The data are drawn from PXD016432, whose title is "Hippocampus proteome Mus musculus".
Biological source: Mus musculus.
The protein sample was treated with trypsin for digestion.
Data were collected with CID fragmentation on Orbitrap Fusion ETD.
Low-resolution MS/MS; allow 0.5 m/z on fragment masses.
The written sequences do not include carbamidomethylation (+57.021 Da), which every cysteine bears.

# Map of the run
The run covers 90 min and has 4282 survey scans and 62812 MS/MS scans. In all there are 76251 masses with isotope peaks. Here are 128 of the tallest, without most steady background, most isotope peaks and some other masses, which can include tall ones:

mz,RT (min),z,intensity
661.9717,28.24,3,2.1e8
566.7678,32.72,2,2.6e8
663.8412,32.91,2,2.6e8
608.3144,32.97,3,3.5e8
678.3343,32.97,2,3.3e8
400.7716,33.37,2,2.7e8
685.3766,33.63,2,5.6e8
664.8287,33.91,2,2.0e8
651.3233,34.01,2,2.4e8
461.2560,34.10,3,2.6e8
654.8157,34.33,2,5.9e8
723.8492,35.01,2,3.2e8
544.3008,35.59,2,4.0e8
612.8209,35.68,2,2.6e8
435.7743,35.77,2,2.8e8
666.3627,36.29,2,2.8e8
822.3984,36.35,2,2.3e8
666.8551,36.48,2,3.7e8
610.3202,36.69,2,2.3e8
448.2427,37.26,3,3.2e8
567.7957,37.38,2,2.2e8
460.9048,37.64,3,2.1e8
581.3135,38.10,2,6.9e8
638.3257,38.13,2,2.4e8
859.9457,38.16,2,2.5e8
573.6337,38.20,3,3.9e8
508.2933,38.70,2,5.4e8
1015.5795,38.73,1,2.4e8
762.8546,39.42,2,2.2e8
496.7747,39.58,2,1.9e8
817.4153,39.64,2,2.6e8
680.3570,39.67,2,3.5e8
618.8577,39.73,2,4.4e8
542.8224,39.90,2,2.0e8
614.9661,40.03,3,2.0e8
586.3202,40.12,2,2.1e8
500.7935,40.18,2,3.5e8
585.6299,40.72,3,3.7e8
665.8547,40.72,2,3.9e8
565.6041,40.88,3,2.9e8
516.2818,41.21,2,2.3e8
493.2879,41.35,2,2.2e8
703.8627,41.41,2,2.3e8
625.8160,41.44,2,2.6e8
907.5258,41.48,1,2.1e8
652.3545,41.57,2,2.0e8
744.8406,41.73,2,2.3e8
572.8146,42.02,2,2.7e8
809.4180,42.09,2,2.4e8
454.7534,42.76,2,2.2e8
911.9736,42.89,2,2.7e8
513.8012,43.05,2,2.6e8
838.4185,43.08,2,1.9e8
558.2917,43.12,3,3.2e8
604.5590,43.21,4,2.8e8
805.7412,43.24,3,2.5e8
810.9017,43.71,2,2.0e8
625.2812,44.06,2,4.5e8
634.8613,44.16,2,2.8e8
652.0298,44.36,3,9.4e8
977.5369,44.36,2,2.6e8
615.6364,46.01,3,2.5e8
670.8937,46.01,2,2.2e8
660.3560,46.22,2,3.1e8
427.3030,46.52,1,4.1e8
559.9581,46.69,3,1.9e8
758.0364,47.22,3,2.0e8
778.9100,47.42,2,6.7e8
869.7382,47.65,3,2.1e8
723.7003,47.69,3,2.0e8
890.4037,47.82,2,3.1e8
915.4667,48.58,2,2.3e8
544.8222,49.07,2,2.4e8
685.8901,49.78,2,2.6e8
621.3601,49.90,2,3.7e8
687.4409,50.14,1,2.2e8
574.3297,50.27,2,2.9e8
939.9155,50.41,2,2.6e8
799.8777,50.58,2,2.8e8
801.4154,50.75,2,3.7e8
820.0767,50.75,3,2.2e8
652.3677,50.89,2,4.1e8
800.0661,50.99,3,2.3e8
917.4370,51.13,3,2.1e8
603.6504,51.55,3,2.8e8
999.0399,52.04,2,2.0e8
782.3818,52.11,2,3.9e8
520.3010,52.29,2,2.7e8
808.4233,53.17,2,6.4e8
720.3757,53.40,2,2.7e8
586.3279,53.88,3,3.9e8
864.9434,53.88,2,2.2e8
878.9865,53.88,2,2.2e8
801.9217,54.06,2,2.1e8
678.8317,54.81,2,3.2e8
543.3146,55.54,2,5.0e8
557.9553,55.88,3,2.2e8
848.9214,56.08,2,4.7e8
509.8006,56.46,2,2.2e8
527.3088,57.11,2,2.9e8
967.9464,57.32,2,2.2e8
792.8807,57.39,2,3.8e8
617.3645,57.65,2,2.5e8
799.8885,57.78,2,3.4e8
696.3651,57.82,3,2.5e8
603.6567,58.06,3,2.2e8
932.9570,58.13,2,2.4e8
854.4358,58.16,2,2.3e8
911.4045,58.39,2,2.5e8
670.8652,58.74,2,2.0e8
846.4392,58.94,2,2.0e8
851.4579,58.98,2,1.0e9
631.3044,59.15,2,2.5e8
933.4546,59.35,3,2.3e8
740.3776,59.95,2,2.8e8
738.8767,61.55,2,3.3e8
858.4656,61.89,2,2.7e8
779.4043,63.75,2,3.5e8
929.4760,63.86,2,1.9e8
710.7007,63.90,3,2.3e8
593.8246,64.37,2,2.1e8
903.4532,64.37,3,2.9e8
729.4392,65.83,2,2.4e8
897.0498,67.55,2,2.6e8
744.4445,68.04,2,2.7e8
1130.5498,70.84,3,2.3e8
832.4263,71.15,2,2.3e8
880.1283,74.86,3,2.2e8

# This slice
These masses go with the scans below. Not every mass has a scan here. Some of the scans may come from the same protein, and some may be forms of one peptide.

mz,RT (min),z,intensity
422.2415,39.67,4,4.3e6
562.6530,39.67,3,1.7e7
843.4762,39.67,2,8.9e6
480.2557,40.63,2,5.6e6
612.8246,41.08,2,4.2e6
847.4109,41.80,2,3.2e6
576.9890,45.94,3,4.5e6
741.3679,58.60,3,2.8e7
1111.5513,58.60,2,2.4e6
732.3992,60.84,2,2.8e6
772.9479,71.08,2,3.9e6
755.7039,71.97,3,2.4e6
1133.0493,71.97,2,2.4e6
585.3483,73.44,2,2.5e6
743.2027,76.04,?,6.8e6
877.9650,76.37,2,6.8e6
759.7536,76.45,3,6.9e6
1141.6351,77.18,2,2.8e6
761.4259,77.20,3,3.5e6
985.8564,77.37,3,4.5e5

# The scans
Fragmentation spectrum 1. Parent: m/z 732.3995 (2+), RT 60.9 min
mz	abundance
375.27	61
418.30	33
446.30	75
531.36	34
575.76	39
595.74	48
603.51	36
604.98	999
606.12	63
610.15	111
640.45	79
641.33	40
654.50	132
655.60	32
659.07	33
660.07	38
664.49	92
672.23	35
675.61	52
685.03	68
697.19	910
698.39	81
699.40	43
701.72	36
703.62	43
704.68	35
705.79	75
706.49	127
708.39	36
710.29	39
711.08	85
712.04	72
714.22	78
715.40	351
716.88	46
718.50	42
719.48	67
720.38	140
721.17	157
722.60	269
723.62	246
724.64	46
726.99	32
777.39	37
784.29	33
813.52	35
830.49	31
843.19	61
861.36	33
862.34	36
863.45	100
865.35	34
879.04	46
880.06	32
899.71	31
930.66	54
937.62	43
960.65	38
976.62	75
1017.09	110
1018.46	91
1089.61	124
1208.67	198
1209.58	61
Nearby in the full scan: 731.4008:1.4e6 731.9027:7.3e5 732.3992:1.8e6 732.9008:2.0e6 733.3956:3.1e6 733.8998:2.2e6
Annotated peaks: y3+ 375.27, y4+ 446.30, y12++ 604.98, y13++ 654.50, b6-H2O+ 672.23, b7+ 777.39, b8-H2O+ 830.49, y9+ 937.62, b10+ 1018.46, b11+ 1089.61, y12+ 1208.67, y12+ 13C 1209.58
Peptide call: [Carbamyl]-LVPSSYSAAVASLR, 0.40; alternatively another sequence or form, 0.60

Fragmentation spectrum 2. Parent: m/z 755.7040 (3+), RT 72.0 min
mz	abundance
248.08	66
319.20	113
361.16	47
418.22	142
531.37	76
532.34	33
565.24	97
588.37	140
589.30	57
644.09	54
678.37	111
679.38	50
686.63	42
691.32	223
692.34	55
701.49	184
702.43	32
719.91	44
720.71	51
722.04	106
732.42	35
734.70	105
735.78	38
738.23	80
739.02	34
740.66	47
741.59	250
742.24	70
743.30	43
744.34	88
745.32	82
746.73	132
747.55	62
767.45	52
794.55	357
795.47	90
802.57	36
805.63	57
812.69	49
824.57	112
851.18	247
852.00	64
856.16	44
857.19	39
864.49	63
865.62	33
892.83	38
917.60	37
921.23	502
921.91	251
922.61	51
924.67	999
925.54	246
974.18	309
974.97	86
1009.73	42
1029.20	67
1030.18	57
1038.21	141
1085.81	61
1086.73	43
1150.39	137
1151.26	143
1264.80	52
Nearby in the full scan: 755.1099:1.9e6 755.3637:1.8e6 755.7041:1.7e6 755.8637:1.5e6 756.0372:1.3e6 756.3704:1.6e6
Annotated peaks: b2+ 248.08, b3+ 319.20, b4+ 418.22, b5+ 565.24, b6+ 678.37, b6+ 13C 679.38, y14++ 701.49, b14++ 734.70, y15++ 794.55, y16++ 851.18, b7+ 864.49, b7+ 13C 865.62, y17++ 924.67, y18++ 974.18, y19++ 1009.73, y20++ 1038.21
Peptide call: [Carbamyl]-FGAVFLWDTGSSVGEITGHNK, 0.40; alternatively another sequence or form, 0.60

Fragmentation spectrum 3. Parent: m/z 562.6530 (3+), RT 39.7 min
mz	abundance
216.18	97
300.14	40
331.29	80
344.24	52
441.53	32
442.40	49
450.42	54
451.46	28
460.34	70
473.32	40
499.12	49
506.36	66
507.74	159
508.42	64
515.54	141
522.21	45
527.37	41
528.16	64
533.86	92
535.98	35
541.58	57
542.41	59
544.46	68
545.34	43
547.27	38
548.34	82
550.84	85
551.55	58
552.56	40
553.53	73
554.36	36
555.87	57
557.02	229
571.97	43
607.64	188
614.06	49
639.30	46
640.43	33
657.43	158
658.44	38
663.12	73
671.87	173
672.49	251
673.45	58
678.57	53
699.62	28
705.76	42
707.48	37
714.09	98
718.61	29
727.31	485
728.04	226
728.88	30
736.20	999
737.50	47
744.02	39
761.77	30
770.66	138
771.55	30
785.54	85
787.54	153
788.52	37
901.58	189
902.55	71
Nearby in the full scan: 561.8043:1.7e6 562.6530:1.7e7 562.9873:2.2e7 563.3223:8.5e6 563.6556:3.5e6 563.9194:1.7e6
Annotated peaks: b2+ 216.18, y3+ 331.29, b3+ 344.24, b8++ 450.42, y4+ 460.34, b4+ 473.32, b9++ 507.74, y9++ 515.54, y14+++ 533.86, y5-NH3+ 542.41, b5+ 544.46, prec-H2O+++ 557.02, y10++ 571.97, y11++ 607.64, b6+ 657.43, b6+ 13C 658.44, y12++ 671.87, y6+ 672.49, y6+ 13C 673.45, b12++ 678.57, b13++ 714.09, y13++ 736.20, b14++ 770.66, b7+ 785.54, y7+ 787.54, y7+ 13C 788.52, y8+ 901.58, y8+ 13C 902.55
Peptide call: SKQEALKNDLVEALK, 0.99

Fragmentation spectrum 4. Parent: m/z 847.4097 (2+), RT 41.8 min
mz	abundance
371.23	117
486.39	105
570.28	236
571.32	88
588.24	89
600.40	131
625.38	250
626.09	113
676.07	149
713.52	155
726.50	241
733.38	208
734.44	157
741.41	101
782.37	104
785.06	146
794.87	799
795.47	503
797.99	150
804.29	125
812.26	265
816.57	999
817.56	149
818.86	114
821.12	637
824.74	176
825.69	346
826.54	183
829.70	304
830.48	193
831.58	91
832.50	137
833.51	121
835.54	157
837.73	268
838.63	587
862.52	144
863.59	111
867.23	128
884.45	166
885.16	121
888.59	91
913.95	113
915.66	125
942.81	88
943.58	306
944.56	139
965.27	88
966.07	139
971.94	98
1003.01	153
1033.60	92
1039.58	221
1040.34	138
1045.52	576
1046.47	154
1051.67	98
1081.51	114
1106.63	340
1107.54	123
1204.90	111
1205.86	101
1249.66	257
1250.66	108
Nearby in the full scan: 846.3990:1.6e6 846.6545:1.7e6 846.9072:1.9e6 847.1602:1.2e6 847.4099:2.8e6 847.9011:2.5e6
Annotated peaks: no assignments
Peptide call: unassigned

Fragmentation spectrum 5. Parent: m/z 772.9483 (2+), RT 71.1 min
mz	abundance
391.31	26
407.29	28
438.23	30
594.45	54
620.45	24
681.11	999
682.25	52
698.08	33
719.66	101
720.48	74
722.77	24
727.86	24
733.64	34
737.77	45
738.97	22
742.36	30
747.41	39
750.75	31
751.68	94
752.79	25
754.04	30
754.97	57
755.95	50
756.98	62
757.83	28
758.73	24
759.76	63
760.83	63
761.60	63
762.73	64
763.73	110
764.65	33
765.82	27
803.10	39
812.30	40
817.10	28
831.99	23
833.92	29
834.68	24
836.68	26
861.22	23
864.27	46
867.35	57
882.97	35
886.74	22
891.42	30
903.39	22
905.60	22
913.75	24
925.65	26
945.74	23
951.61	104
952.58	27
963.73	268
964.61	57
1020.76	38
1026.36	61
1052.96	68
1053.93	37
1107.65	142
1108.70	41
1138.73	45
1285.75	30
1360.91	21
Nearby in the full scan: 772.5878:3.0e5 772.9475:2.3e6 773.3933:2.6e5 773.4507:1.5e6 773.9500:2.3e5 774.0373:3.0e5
Annotated peaks: y3+ 407.29, b5+ 438.23, b7+ 594.45, y5+ 620.45, y13++ 681.11, y6+ 733.64, prec-H2O++ 763.73, b10+ 925.65, y8+ 951.61, y8+ 13C 952.58, y10+ 1107.65, y10+ 13C 1108.70, b12+ 1138.73, b13+ 1285.75, y13+ 1360.91
Peptide call: ALPGVGVSMLNVFLK, 0.99

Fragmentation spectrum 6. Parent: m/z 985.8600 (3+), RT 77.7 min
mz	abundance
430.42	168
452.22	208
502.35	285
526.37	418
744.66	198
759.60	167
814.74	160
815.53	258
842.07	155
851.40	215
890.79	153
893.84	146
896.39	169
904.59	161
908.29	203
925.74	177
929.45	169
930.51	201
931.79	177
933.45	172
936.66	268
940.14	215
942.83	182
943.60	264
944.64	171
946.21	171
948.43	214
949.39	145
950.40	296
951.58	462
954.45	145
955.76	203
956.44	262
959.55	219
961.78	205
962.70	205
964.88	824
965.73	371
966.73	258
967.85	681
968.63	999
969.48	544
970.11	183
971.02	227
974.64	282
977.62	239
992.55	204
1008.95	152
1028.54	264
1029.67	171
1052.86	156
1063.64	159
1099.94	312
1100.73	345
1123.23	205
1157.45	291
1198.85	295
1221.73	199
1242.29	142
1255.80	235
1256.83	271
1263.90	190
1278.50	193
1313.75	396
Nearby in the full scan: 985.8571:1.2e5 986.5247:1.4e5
Annotated peaks: y4+ 430.42, y5-NH3+ 526.37, y8+ 814.74, b16++ 815.53, b8+ 904.59, b19++ 908.29, y9+ 929.45, y20++ 933.45, b20-H2O++ 955.76, b20++ 964.88, y10+ 1028.54, y10+ 13C 1029.67, y23++ 1099.94, y24++ 1157.45, y12+ 1198.85, y13+ 1255.80, b26++ 1263.90
Peptide call: [Carbamyl]-VAGMLQNFEGNAVAAIAGGLVDAEALVALK, 0.40; alternatively another sequence or form, 0.60

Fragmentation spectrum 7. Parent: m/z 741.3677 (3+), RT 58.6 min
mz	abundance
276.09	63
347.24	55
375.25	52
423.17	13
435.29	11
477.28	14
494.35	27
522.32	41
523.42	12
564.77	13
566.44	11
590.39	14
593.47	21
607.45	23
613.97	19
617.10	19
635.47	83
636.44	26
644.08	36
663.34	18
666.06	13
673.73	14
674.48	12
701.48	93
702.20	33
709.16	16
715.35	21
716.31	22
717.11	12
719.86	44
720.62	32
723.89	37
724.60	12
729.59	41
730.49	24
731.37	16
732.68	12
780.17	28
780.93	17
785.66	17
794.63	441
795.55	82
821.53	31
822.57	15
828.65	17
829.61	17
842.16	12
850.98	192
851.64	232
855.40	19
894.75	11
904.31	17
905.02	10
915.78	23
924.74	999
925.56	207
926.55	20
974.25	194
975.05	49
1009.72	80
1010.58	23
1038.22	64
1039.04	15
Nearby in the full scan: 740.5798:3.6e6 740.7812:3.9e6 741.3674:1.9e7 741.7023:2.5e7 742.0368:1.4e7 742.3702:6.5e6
Annotated peaks: b3+ 276.09, b4+ 375.25, a5+ 494.35, b5+ 522.32, b5+ 13C 523.42, y12++ 593.47, b6+ 635.47, b6+ 13C 636.44, y14++ 701.48, y15++ 794.63, b7+ 821.53, b7+ 13C 822.57, y16++ 850.98, y17++ 924.74, y18++ 974.25, y19++ 1009.72, y20++ 1038.22
Peptide call: FGAVFLWDTGSSVGEITGHNK, 0.99

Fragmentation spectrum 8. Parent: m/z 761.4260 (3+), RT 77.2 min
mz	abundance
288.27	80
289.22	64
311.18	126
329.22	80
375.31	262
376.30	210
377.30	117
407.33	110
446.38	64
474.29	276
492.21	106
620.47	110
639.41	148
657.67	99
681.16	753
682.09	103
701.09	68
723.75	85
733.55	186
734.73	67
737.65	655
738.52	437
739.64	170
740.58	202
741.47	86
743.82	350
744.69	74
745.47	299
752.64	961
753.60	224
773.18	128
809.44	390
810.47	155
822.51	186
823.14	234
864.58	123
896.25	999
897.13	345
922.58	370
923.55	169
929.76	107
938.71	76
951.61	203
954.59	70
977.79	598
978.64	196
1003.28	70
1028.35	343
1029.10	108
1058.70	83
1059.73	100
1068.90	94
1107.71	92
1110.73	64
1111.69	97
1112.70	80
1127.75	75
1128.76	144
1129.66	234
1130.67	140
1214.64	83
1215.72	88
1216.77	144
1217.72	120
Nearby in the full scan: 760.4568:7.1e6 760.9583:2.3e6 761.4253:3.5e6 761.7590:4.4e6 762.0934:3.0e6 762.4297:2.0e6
Against scan 5, this peptide measures about 737.37 Da heavier. Shared peaks include scan 5's y3+, y5+, y6+, y8+, y10+ and y13++.
Annotated peaks: b3+ 329.22, y3+ 407.33, b4-H2O+ 474.29, b4+ 492.21, y5+ 620.47, b5+ 639.41, b13-H2O++ 657.67, y13++ 681.16, b14-H2O++ 701.09, y6+ 733.55, y6+ 13C 734.73, y14++ 737.65, y15++ 773.18, b7+ 809.44, b7+ 13C 810.47, y16++ 822.51, y7+ 864.58, y17++ 896.25, b8+ 922.58, b8+ 13C 923.55, b18-H2O++ 929.76, b18++ 938.71, y8+ 951.61, y18++ 977.79, b19-H2O++ 1003.28, y19++ 1028.35, b20-H2O++ 1059.73, b20++ 1068.90, y10+ 1107.71
Peptide call: [Carbamyl]-ALTYFVALPGVGVSMLNVFLK, 0.90

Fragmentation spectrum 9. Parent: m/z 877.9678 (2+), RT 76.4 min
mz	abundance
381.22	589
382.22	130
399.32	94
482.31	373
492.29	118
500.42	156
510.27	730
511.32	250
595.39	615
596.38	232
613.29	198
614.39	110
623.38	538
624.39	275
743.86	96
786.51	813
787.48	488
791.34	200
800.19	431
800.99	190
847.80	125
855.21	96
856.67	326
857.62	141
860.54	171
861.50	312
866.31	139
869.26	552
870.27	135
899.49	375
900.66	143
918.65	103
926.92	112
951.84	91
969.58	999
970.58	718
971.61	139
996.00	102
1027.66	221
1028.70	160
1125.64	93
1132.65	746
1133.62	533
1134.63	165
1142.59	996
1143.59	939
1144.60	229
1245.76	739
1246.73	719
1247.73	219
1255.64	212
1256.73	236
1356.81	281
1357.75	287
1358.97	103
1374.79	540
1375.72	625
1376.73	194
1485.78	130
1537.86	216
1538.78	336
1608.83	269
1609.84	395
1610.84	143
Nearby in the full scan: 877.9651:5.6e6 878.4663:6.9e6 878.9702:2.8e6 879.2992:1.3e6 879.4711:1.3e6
Annotated peaks: y3+ 381.22, y3+ 13C 382.22, b3+ 399.32, b4-H2O+ 482.31, y4-H2O+ 492.29, b4+ 500.42, y4+ 510.27, y4+ 13C 511.32, b5-H2O+ 595.39, b5-H2O+ 13C 596.38, b5+ 613.29, y5+ 623.38, y5+ 13C 624.39, y6+ 786.51, y6+ 13C 787.48, y13++ 800.19, prec-H2O++ 869.26, y7+ 899.49, y7+ 13C 900.66, b8+ 969.58, b8+ 13C 970.58, y8+ 1027.66, y8+ 13C 1028.70, y9-NH3+ 1125.64, b9+ 1132.65, b9+ 13C 1133.62, y9+ 1142.59, b10+ 1245.76, b10+ 13C 1246.73, y10+ 1255.64, y11+ 1356.81, b11-NH3+ 1357.75, b11+ 1374.79, y12+ 1485.78, b12+ 1537.86, b13+ 1608.83
Peptide call: [Carbamyl]-LLETIDQLYLEYAK, 0.90

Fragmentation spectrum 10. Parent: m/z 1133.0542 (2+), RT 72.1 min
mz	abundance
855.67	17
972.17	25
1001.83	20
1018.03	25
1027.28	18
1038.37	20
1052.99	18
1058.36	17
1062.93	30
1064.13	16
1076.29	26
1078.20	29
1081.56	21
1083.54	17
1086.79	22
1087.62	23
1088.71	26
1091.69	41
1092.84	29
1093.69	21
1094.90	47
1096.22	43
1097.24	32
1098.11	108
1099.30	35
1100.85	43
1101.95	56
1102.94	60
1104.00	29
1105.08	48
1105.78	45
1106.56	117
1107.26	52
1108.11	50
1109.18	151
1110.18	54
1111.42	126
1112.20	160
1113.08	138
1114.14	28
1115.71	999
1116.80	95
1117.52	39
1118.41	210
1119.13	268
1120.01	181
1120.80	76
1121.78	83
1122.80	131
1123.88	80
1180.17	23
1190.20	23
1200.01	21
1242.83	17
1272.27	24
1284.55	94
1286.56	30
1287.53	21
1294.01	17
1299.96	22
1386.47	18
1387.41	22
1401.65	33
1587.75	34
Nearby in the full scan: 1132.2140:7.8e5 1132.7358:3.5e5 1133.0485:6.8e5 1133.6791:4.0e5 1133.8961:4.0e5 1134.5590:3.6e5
Annotated peaks: y11-NH3+ 1111.42, y13+ 1286.56, y13+ 13C 1287.53, y14+ 1401.65, y15+ 1587.75
Peptide call: [Carbamyl]-FGAVFLWDTGSSVGEITGHNK, 0.40; alternatively another sequence or form, 0.60

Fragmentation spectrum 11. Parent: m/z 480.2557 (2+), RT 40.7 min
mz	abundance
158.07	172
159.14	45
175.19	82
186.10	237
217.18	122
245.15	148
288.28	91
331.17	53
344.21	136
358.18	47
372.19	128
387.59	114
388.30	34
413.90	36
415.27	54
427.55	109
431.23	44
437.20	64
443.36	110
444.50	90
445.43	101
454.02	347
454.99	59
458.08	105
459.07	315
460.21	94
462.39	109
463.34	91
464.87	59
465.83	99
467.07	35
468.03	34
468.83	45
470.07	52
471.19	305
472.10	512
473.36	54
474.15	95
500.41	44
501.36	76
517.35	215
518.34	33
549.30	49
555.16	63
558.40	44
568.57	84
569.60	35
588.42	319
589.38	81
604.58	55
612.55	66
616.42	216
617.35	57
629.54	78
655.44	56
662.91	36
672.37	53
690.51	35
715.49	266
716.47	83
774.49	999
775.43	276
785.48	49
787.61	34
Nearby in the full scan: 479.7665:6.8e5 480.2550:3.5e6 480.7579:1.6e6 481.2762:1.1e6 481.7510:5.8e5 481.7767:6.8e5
Annotated peaks: y1-NH3+ 158.07, y1+ 175.19, b4+ 388.30, y4+ 459.07, y4+ 13C 460.21, prec-H2O++ 471.19, prec-NH3++ 472.10, b5+ 501.36, b6+ 558.40, b8+ 785.48
Peptide call: DQSGLGARR, 0.98

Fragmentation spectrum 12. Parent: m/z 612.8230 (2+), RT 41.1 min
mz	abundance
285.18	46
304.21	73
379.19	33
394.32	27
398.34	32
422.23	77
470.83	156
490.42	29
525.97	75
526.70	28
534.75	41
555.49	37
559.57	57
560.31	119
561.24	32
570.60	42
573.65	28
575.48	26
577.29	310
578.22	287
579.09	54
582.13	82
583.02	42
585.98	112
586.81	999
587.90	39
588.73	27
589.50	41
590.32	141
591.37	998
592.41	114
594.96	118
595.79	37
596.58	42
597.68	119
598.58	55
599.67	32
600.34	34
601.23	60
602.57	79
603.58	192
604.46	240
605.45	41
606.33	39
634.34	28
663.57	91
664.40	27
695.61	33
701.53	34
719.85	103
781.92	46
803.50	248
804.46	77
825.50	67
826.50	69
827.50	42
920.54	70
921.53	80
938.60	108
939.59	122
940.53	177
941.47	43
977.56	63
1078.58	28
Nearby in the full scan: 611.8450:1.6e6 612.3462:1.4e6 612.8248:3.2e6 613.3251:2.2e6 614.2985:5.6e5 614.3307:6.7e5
Annotated peaks: b2+ 285.18, a3+ 394.32, b3+ 422.23, y8++ 470.83, y5+ 591.37, y5+ 13C 592.41, b5+ 634.34, y7+ 803.50, y7+ 13C 804.46, y8+ 940.53, y8+ 13C 941.47, b8+ 977.56, b9+ 1078.58
Peptide call: [Carbamyl]-LQHPDMLVTK, 0.85; alternatively another sequence or form, 0.15

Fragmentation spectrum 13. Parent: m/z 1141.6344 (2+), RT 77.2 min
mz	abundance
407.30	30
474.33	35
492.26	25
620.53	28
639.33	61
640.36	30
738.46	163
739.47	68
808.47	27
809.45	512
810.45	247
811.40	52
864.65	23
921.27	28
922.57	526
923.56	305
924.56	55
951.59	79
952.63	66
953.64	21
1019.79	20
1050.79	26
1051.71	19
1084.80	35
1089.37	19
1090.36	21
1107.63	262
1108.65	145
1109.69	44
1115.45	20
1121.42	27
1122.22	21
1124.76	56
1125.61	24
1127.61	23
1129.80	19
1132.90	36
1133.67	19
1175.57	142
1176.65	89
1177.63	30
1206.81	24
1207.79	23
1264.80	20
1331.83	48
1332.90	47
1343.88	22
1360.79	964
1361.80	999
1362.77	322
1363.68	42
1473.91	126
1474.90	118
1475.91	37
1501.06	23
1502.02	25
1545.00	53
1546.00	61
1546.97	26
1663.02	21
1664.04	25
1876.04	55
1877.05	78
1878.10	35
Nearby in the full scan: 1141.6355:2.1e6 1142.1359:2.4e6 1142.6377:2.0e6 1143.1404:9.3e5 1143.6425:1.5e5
The same neutral mass as scan 8, in a different charge state and at about the same time. The peaks in common include scan 8's b5+, b7+, b8+, y3+, y5+, y7+, y8+ and y10+.
Annotated peaks: y3+ 407.30, b4-H2O+ 474.33, b4+ 492.26, y5+ 620.53, b5+ 639.33, b5+ 13C 640.36, b6+ 738.46, b6+ 13C 739.47, b7+ 809.45, b7+ 13C 810.45, y7+ 864.65, b8+ 922.57, b8+ 13C 923.56, y8+ 951.59, y20++ 1084.80, y10+ 1107.63, y10+ 13C 1108.65, prec-H2O++ 1132.90, b11+ 1175.57, b11+ 13C 1176.65, y11+ 1206.81, y11+ 13C 1207.79, b13+ 1331.83, b13+ 13C 1332.90, y13+ 1360.79, y13+ 13C 1361.80, y14+ 1473.91, y14+ 13C 1474.90, y15+ 1545.00, y15+ 13C 1546.00, b16+ 1663.02, b16+ 13C 1664.04, b18+ 1876.04, b18+ 13C 1877.05
Peptide call: [Carbamyl]-ALTYFVALPGVGVSMLNVFLK, 0.90

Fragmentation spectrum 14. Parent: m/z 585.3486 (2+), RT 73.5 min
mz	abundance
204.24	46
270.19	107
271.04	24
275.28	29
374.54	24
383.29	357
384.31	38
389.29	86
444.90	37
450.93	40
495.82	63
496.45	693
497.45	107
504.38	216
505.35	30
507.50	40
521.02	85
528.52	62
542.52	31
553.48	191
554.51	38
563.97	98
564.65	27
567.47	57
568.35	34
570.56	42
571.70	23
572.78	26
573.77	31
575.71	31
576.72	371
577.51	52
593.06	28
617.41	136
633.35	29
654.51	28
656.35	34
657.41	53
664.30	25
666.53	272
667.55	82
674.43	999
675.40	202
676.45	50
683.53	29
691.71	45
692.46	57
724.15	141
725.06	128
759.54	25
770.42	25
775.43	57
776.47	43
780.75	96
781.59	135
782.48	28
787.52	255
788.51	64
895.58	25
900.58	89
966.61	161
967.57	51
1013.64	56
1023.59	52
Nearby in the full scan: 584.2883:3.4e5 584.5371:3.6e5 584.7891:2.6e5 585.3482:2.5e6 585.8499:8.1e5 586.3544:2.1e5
Annotated peaks: y2+ 204.24, b2+ 270.19, y3+ 275.28, b3+ 383.29, b3+ 13C 384.31, y4+ 389.29, y9++ 450.93, b4+ 496.45, b4+ 13C 497.45, y5+ 504.38, y5+ 13C 505.35, y10++ 507.50, b5+ 553.48, b5+ 13C 554.51, prec-H2O++ 576.72, y6+ 617.41, y7-H2O+ 656.35, y7-NH3+ 657.41, b6+ 666.53, b6+ 13C 667.55, y7+ 674.43, y7+ 13C 675.40, y8-NH3+ 770.42, b7+ 781.59, b7+ 13C 782.48, y8+ 787.52, y8+ 13C 788.51, b8+ 895.58, y9+ 900.58, b9+ 966.61, b9+ 13C 967.57, y10+ 1013.64, b10+ 1023.59
Peptide call: [Carbamyl]-ILLLGLDNAGK, 0.45; alternatively [Carbamyl]-ILILGLDNAGK, 0.45
The I/L forms fit the peaks equally well.

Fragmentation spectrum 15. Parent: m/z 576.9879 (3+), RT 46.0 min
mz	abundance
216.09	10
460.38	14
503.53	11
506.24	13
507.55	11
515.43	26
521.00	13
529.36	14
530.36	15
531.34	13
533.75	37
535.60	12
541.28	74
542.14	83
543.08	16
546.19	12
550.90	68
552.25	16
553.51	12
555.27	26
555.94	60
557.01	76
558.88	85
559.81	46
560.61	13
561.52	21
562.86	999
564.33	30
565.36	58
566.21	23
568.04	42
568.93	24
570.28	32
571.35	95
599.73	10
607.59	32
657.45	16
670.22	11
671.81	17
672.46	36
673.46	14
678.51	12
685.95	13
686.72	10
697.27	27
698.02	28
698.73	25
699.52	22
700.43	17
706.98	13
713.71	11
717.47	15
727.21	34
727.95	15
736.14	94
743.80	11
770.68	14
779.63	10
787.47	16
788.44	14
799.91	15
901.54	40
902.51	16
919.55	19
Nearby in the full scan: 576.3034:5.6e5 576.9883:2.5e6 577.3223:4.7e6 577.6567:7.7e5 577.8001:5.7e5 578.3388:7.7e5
Compared with scan 3, this peptide measures about 43.00 Da heavier. Shared peaks include that scan's y8+, y9++, y11++ and y13++.
Annotated peaks: y9++ 515.43, y5-H2O+ 541.28, y10-H2O++ 562.86, b5-NH3+ 570.28, prec-H2O+++ 571.35, y11++ 607.59, y13++ 736.14, y8+ 901.54, y8+ 13C 902.51
Peptide call: [Carbamyl]-SKQEALKNDLVEALK, 0.85; alternatively another sequence or form, 0.15

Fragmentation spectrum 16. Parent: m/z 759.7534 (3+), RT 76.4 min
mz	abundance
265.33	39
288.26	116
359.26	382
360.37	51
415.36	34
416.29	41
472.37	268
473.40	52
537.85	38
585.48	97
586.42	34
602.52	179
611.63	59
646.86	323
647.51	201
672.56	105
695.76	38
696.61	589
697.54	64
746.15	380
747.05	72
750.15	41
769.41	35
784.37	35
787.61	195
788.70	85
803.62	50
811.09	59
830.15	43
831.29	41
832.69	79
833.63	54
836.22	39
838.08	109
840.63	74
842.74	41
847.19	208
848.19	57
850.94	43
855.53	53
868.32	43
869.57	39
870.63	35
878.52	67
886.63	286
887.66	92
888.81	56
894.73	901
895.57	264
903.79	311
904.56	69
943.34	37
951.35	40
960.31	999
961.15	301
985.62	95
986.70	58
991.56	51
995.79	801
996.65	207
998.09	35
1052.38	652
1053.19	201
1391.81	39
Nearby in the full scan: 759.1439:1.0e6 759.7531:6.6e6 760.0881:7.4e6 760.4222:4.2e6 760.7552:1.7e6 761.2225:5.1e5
Annotated peaks: y2+ 288.26, y3+ 359.26, y3+ 13C 360.37, y4+ 472.37, y4+ 13C 473.40, b10-H2O++ 537.85, y5+ 585.48, y5+ 13C 586.42, b11-H2O++ 602.52, b12++ 646.86, y6+ 672.56, b13++ 696.61, b14++ 746.15, y14++ 750.15, y7+ 787.61, y7+ 13C 788.70, b15++ 803.62, b16-H2O++ 838.08, b16++ 847.19, y8-NH3+ 869.57, b8+ 878.52, y8+ 886.63, y8+ 13C 887.66, b17-H2O++ 894.73, b17++ 903.79, b18++ 960.31, y9+ 985.62, b9+ 991.56, b19++ 995.79, b20++ 1052.38, b13+ 1391.81
Peptide call: [Carbamyl]-VHAELADVLTEAVVDSILAIR, 0.80; alternatively another sequence or form, 0.20

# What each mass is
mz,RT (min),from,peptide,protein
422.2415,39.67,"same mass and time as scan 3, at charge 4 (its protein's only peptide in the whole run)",SKQEALKNDLVEALK,Capzb (or a close relative) (rests on one peptide)
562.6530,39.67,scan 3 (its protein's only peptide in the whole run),SKQEALKNDLVEALK,Capzb (or a close relative) (rests on one peptide)
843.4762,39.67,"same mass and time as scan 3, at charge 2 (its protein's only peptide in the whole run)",SKQEALKNDLVEALK,Capzb (or a close relative) (rests on one peptide)
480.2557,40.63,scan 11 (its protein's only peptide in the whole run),DQSGLGARR,Htf9-c (rests on one peptide)
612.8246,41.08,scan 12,[Carbamyl]-LQHPDMLVTK,Epb41l1
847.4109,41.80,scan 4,unknown,-
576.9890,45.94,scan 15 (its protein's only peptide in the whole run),[Carbamyl]-SKQEALKNDLVEALK,Capzb (or a close relative) (rests on one peptide)
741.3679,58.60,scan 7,FGAVFLWDTGSSVGEITGHNK,Wdr1
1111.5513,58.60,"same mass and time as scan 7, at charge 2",FGAVFLWDTGSSVGEITGHNK,Wdr1
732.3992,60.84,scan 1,[Carbamyl]-LVPSSYSAAVASLR (only a guess),"Atp2b4, if the peptide is right"
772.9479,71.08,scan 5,ALPGVGVSMLNVFLK,Cox6a1
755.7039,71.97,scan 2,[Carbamyl]-FGAVFLWDTGSSVGEITGHNK (only a guess),"Wdr1, if the peptide is right"
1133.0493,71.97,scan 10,[Carbamyl]-FGAVFLWDTGSSVGEITGHNK (only a guess),"Wdr1, if the peptide is right"
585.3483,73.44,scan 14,[Carbamyl]-ILLLGLDNAGK (I or L uncertain),Arl3 (or a close relative)
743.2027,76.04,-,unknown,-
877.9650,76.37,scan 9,[Carbamyl]-LLETIDQLYLEYAK,Actn1
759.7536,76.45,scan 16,[Carbamyl]-VHAELADVLTEAVVDSILAIR (uncertain),"Cct6a, if the peptide is right"
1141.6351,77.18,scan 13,[Carbamyl]-ALTYFVALPGVGVSMLNVFLK,Cox6a1
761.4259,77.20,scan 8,[Carbamyl]-ALTYFVALPGVGVSMLNVFLK,Cox6a1
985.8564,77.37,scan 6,[Carbamyl]-VAGMLQNFEGNAVAAIAGGLVDAEALVALK (only a guess),"Ndufs1, if the peptide is right"

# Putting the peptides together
- Scans 5, 8 and 13: 2 peptides of Cytochrome c oxidase subunit 6A1, mitochondrial (Cox6a1, P43024). These scans cover residues 42-62 of its 111 residues.